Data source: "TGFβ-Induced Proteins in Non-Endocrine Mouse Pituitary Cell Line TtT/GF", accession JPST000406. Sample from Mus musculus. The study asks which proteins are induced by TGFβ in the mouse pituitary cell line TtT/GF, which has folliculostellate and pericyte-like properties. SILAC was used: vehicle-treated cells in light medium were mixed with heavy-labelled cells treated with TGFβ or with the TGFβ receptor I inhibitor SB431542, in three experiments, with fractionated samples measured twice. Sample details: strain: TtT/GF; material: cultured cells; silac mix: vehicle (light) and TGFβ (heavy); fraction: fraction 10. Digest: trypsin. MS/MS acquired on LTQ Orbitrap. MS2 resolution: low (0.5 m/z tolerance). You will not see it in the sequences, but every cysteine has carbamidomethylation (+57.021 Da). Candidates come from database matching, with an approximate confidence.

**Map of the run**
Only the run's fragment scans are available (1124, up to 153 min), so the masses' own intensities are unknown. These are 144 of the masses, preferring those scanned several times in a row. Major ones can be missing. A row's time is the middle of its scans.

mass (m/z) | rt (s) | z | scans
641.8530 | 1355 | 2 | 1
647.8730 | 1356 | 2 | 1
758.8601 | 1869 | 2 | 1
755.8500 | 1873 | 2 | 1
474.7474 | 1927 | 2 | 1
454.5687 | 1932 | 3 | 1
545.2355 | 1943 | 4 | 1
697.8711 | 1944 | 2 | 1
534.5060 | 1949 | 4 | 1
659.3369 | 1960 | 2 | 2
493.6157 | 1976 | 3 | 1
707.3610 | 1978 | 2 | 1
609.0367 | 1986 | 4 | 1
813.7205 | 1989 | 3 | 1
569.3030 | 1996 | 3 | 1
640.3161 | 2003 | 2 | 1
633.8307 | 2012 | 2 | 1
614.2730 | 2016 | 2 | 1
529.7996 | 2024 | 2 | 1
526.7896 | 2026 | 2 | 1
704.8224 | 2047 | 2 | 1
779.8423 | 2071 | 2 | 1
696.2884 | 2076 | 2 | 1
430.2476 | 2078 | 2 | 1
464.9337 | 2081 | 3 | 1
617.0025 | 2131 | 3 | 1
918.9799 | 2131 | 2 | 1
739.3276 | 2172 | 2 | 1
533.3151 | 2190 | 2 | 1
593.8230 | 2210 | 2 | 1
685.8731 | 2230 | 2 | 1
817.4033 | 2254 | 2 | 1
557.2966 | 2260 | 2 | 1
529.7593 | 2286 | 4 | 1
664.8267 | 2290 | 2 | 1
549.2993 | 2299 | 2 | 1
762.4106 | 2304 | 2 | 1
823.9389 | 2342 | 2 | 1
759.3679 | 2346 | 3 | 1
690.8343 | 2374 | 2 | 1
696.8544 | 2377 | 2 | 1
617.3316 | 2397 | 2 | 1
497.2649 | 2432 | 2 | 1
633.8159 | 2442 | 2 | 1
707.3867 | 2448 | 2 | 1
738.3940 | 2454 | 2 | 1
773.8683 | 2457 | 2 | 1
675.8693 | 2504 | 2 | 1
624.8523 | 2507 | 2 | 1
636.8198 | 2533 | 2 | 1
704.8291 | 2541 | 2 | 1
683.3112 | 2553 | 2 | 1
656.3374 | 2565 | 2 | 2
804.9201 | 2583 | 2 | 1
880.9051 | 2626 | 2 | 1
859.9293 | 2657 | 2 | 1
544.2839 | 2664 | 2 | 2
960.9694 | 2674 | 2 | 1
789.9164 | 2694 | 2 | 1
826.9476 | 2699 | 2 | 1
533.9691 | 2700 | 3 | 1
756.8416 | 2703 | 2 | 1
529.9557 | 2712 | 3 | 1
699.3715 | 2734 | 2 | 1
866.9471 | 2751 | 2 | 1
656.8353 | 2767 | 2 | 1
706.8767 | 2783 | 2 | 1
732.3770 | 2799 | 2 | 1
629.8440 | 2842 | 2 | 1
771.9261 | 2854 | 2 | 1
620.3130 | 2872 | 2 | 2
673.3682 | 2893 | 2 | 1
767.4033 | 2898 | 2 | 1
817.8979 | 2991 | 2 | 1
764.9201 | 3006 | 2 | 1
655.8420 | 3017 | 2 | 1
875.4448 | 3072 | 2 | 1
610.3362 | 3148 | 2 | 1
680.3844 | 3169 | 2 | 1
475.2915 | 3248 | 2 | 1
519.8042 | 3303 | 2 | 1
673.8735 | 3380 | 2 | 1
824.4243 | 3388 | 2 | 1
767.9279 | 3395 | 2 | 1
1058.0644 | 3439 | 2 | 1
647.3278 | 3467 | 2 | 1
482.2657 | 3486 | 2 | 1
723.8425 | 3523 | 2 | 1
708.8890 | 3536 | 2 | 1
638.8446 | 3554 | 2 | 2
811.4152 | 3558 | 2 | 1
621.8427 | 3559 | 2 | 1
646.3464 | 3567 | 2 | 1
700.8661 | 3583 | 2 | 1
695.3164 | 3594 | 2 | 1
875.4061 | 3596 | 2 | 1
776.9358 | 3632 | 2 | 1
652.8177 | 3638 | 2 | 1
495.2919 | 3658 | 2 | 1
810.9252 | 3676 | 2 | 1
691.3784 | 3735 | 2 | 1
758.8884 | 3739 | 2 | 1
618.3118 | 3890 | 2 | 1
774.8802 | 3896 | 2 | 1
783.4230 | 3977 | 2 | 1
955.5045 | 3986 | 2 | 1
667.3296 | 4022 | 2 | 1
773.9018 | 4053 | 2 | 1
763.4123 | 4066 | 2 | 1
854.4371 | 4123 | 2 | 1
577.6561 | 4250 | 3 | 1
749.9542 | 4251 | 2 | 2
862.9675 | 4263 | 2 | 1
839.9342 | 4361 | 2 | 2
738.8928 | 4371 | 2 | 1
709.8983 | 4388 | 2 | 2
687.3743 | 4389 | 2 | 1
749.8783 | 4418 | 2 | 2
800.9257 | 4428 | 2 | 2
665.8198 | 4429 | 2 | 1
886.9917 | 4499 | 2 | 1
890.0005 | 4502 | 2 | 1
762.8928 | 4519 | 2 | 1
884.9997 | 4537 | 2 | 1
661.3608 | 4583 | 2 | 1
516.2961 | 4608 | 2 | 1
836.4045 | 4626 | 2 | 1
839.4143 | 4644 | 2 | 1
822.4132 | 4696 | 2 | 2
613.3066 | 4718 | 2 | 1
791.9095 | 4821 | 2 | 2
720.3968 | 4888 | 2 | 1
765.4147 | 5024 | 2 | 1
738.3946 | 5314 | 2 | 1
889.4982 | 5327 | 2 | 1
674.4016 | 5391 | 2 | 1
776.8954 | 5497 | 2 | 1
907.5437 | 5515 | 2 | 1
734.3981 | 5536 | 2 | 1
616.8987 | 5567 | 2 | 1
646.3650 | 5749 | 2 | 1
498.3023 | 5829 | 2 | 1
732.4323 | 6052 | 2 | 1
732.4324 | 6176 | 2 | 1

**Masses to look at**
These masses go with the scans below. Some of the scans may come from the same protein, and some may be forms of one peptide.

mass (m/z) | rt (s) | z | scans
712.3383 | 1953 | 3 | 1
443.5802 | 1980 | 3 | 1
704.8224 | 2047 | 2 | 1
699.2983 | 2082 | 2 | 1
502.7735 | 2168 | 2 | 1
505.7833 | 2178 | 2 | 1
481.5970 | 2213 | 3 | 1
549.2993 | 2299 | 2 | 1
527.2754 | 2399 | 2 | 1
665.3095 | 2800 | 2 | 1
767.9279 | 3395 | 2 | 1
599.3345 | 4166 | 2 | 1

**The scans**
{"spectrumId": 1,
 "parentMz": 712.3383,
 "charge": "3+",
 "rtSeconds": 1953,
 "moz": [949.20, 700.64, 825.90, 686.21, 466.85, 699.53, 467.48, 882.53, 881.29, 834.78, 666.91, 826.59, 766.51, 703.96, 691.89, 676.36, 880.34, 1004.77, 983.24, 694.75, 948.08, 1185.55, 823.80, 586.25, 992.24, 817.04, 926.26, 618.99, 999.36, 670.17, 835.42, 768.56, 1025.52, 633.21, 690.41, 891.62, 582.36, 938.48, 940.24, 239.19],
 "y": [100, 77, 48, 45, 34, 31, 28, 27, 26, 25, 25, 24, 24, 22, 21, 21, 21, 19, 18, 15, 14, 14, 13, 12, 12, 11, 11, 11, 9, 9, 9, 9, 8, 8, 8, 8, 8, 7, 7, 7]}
Ranking: {"HTHIDK(+6)PDCSGPAMDISNK(+6)": "99%"}
Interpreted peaks: 239.19: b2, 467.48: y4, 582.36: y5, 586.25: b5-H2O, 618.99: b11-H2O++, 633.21: y17+++, 666.91: y18+++, 676.36: b12++, 690.41: y13-H2O++, 699.53: y13++, 766.51: y14++, 768.56: b14-H2O++, 823.80: y15++, 825.90: b15-H2O++, 834.78: b15++, 835.42: b7, 880.34: y16++, 881.29: y8, 882.53: b16-H2O++, 891.62: b16++, 938.48: y9, 949.20: y17++, 992.24: b18++, 999.36: y18++, 1025.52: y10, 1185.55: y11

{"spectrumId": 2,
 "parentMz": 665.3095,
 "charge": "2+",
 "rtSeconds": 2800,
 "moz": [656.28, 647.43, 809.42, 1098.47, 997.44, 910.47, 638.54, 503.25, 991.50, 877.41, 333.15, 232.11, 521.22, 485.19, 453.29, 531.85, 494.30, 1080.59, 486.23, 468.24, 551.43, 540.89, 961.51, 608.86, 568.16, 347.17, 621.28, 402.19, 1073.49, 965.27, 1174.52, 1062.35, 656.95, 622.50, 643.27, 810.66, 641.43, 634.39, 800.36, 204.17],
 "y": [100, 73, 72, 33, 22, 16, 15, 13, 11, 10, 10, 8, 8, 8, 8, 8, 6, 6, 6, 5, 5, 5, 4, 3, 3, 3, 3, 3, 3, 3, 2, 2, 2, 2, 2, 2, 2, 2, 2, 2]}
Ranking: {"CATSTPAFFAEK": "99%"}
Interpreted peaks: 204.17: a2, 232.11: b2, 333.15: b3, 347.17: y3, 402.19: b4-H2O, 494.30: y4, 503.25: b5-H2O, 521.22: b5, 540.89: y10-H2O++, 641.43: y5, 656.28: precursor-H2O++, 809.42: y7, 910.47: y8, 997.44: y9, 1080.59: y10-H2O, 1098.47: y10

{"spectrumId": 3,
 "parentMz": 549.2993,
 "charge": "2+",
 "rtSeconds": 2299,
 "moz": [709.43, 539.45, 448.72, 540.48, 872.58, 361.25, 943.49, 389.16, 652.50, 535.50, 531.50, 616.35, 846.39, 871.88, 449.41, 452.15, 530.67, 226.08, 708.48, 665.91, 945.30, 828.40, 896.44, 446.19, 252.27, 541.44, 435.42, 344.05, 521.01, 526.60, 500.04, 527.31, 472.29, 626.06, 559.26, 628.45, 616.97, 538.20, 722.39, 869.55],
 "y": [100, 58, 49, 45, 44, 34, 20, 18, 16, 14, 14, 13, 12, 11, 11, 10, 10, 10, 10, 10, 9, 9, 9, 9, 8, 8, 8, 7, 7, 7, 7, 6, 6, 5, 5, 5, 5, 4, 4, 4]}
Ranking: {"GPAYGLSAEVK(+6)": "99%"}
Interpreted peaks: 226.08: b3, 252.27: y2, 361.25: a4, 389.16: b4, 435.42: y4-NH3, 446.19: b5, 452.15: y4, 472.29: y9++, 521.01: y10++, 539.45: y5, 559.26: b6, 628.45: b7-H2O, 652.50: y6, 709.43: y7, 828.40: b9-H2O, 846.39: b9, 872.58: y8, 943.49: y9, 945.30: b10

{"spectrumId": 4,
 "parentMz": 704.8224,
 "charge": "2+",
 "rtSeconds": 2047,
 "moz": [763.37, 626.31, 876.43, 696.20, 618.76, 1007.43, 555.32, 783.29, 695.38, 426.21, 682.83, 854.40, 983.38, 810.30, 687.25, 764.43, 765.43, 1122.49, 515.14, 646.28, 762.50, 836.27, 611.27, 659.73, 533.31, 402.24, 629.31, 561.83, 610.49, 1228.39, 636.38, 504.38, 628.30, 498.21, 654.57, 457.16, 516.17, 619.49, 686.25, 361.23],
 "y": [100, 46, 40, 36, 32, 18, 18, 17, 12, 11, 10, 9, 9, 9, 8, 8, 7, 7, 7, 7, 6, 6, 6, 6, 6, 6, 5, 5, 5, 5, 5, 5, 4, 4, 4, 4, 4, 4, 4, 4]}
Ranking: {"TANDMIHAENMR(+6)": "99%"}
Interpreted peaks: 402.24: b4, 426.21: y3, 504.38: y8++, 515.14: b5-H2O, 533.31: b5, 555.32: y4, 561.83: y9++, 618.76: y10++, 626.31: y5, 628.30: b6-H2O, 629.31: b6-NH3, 646.28: b6, 696.20: precursor-H2O++, 763.37: y6, 764.43: y6 iso1, 783.29: b7, 836.27: b8-H2O, 854.40: b8, 876.43: y7, 983.38: b9, 1007.43: y8, 1122.49: y9, 1228.39: b11

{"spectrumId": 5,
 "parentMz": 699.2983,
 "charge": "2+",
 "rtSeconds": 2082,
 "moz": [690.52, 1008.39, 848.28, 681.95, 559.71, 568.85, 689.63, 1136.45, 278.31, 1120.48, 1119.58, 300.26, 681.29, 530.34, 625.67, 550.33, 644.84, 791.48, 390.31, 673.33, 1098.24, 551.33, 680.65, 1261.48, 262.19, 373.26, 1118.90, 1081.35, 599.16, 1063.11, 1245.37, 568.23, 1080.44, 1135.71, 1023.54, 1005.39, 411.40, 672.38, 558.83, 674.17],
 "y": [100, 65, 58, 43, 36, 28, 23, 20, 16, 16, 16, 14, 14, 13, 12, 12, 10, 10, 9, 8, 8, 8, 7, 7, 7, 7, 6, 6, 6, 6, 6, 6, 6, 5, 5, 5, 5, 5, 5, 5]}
Ranking: {"FNQCGTCTEFK(+6)": "99%"}
Interpreted peaks: 262.19: b2, 300.26: y2, 373.26: b3-NH3, 390.31: b3, 411.40: y3-H2O, 530.34: y4, 550.33: b4, 559.71: y9-H2O++, 568.85: y9++, 625.67: y10++, 672.38: y5-H2O, 673.33: y5-NH3, 674.17: y5-NH3 iso1, 791.48: y6, 848.28: y7, 1008.39: y8, 1080.44: b9-H2O, 1081.35: b9-NH3, 1098.24: b9, 1119.58: y9-NH3, 1136.45: y9, 1245.37: b10

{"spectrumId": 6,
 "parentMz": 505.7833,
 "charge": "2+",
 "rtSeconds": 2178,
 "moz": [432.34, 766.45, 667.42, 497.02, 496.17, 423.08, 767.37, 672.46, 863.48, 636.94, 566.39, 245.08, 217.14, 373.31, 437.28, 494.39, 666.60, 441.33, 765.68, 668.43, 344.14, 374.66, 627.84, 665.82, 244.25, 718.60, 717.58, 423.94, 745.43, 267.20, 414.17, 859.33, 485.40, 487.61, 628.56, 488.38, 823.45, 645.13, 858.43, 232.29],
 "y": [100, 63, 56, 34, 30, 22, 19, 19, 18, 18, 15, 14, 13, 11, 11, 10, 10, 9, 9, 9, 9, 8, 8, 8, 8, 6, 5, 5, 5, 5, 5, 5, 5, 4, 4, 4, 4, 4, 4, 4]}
Ranking: {"FPVTEAVNK(+6)": "99%"}
Interpreted peaks: 217.14: a2, 245.08: b2, 267.20: y2, 344.14: b3, 432.34: y8++, 437.28: y4, 497.02: precursor-H2O++, 566.39: y5, 667.42: y6, 668.43: y6 iso1, 766.45: y7, 767.37: y7 iso1, 858.43: b8, 863.48: y8

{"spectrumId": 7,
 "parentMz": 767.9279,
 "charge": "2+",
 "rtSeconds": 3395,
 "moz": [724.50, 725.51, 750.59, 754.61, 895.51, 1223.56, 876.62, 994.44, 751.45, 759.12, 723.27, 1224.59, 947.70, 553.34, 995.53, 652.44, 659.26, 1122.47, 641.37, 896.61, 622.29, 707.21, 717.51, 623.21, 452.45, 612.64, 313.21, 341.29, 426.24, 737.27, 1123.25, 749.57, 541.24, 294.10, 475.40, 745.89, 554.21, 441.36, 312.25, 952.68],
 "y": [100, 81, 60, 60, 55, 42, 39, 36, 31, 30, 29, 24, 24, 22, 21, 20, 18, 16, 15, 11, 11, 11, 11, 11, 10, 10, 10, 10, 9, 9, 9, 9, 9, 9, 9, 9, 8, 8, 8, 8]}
Ranking: {"TPITQVNEVTGTLR(+6)": "99%"}
Interpreted peaks: 294.10: y2 or b3-H2O, 312.25: b3, 452.45: y4, 541.24: b5, 553.34: y5, 554.21: y5 iso1, 612.64: y11++, 622.29: b6-H2O, 652.44: y6, 717.51: y13++, 737.27: b7-NH3, 754.61: b7, 759.12: precursor-H2O++, 895.51: y8, 896.61: y8 iso1, 994.44: y9, 995.53: y9 iso1, 1122.47: y10 or b11-H2O, 1223.56: y11

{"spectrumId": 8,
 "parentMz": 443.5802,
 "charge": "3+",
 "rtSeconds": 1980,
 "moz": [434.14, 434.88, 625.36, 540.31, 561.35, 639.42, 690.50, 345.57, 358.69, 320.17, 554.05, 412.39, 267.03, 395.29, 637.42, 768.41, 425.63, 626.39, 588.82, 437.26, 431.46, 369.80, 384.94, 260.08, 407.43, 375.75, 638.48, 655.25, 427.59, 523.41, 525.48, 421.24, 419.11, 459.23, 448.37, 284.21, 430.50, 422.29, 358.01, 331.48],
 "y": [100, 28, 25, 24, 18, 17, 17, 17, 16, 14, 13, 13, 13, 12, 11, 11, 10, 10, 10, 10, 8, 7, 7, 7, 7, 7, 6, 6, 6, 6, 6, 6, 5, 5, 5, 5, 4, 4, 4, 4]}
Ranking: {"K(+6)PDTIEVQQMK(+6)": "99%"}
Interpreted peaks: 284.21: y2, 320.17: y5++, 375.75: y6-H2O++, 384.94: y6++, 395.29: b7++ or y3-NH3, 412.39: y3, 448.37: b4, 459.23: b8++, 540.31: y4, 561.35: b5, 588.82: b10++ or y10-H2O++, 639.42: y5, 690.50: b6, 768.41: y6

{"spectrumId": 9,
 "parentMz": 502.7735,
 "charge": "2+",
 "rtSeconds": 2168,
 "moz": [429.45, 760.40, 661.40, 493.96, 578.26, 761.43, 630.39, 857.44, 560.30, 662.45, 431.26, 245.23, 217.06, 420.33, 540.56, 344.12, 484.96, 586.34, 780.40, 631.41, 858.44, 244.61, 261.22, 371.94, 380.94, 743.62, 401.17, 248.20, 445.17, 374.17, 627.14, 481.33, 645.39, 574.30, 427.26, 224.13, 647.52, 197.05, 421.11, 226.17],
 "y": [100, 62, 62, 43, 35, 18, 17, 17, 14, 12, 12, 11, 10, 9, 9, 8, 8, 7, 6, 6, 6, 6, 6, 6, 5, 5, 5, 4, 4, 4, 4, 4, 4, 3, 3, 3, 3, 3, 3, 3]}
Relative to scan 6, the neutral mass is about 6.02 Da lighter. Shared peaks include scan 6's b2, b3 and b8. Moved by the same mass: scan 6's y2 to 261.22, y4 to 431.26, y5 to 560.30, y6 to 661.40, y7 to 760.40.
Ranking: {"FPVTEAVNK": "99%"}
Interpreted peaks: 217.06: a2, 245.23: b2, 261.22: y2, 344.12: b3, 420.33: y8-H2O++, 427.26: b4-H2O, 429.45: y8++, 431.26: y4, 445.17: b4, 493.96: precursor-H2O++, 560.30: y5, 574.30: b5, 645.39: b6, 661.40: y6, 662.45: y6 iso1, 760.40: y7, 761.43: y7 iso1, 857.44: y8, 858.44: b8

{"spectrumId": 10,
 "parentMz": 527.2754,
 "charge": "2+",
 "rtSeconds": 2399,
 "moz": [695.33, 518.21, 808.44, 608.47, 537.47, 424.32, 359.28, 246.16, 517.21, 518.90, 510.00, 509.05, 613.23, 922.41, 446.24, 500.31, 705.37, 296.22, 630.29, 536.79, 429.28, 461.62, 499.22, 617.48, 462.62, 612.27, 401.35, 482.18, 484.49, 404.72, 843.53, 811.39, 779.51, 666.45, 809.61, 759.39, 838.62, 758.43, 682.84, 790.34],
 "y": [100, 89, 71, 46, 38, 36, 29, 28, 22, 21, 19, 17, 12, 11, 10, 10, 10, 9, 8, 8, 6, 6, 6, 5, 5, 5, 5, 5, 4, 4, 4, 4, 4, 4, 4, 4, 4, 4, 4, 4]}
Ranking: {"MNLSAIQDR(+6)": "99%"}
Interpreted peaks: 246.16: b2, 296.22: y2, 359.28: b3, 404.72: y7++, 424.32: y3, 429.28: b4-NH3, 446.24: b4, 499.22: b5-H2O, 500.31: b5-NH3, 517.21: b5, 518.21: precursor-H2O++, 537.47: y4, 608.47: y5, 612.27: b6-H2O, 613.23: b6-NH3, 630.29: b6, 695.33: y6, 758.43: b7, 808.44: y7, 809.61: y7 iso1, 922.41: y8

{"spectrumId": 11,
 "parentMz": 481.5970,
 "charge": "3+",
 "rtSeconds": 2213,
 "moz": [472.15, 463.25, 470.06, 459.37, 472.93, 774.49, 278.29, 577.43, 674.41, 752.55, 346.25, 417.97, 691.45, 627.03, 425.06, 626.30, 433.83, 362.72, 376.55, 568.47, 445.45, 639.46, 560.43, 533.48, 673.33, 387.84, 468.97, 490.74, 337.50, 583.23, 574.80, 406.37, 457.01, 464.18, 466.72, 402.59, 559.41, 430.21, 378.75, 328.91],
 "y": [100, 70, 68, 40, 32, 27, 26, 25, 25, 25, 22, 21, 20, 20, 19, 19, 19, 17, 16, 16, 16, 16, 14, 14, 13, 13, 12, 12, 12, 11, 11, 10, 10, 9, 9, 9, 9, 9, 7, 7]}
Ranking: {"FK(+6)EDLLNNGQPR(+6)": "99%"}
Interpreted peaks: 278.29: y2, 346.25: y6++, 406.37: y3, 433.83: b7++, 459.37: y8++, 463.25: y4, 464.18: y4 iso1, 559.41: y5-H2O, 577.43: y5, 639.46: b5, 691.45: y6, 752.55: b6

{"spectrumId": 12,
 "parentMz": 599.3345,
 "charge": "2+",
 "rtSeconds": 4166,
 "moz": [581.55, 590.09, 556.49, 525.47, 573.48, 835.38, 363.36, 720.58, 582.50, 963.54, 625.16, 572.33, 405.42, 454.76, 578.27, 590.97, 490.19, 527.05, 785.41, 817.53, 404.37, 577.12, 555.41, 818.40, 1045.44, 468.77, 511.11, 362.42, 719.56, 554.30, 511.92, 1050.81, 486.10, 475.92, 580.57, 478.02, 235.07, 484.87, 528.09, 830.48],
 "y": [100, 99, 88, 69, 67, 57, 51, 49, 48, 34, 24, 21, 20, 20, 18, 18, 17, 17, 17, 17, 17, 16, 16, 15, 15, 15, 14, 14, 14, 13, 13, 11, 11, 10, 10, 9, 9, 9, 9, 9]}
Ranking: {"FSDQFPLPLK(+6)": "99%"}
Interpreted peaks: 235.07: b2, 363.36: y3, 478.02: b4, 573.48: y5, 590.09: precursor-H2O++, 625.16: b5, 720.58: y6, 835.38: b7, 963.54: y8, 1045.44: b9, 1050.81: y9

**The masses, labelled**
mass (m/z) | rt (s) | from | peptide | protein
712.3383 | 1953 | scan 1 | HTHIDK(+6)PDCSGPAMDISNK(+6) | Tm9sf2
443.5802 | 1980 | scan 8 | K(+6)PDTIEVQQMK(+6) | Msn (or a close relative)
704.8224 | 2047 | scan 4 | TANDMIHAENMR(+6) | Msn
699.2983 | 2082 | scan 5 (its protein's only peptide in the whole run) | FNQCGTCTEFK(+6) | Ctsz (rests on one peptide)
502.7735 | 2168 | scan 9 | FPVTEAVNK | Plec
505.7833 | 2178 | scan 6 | FPVTEAVNK(+6) | Plec
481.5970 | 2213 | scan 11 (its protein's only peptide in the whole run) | FK(+6)EDLLNNGQPR(+6) | Palld (rests on one peptide)
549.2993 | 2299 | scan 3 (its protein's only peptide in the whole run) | GPAYGLSAEVK(+6) | Cnn1 (rests on one peptide)
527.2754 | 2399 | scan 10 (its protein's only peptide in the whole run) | MNLSAIQDR(+6) | Arl8a (or a close relative) (rests on one peptide)
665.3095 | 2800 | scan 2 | CATSTPAFFAEK | Anxa1
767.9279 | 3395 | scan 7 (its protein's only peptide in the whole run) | TPITQVNEVTGTLR(+6) | Mrpl49 (rests on one peptide)
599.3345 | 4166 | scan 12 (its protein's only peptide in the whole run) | FSDQFPLPLK(+6) | Tnpo1 (rests on one peptide)

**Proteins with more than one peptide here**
- Scans 4 and 8: 2 peptides of Moesin (Msn, P26041). These scans cover residues 296-306 and 539-550 of its 577 residues. 1 of the peptides could also come from a close relative.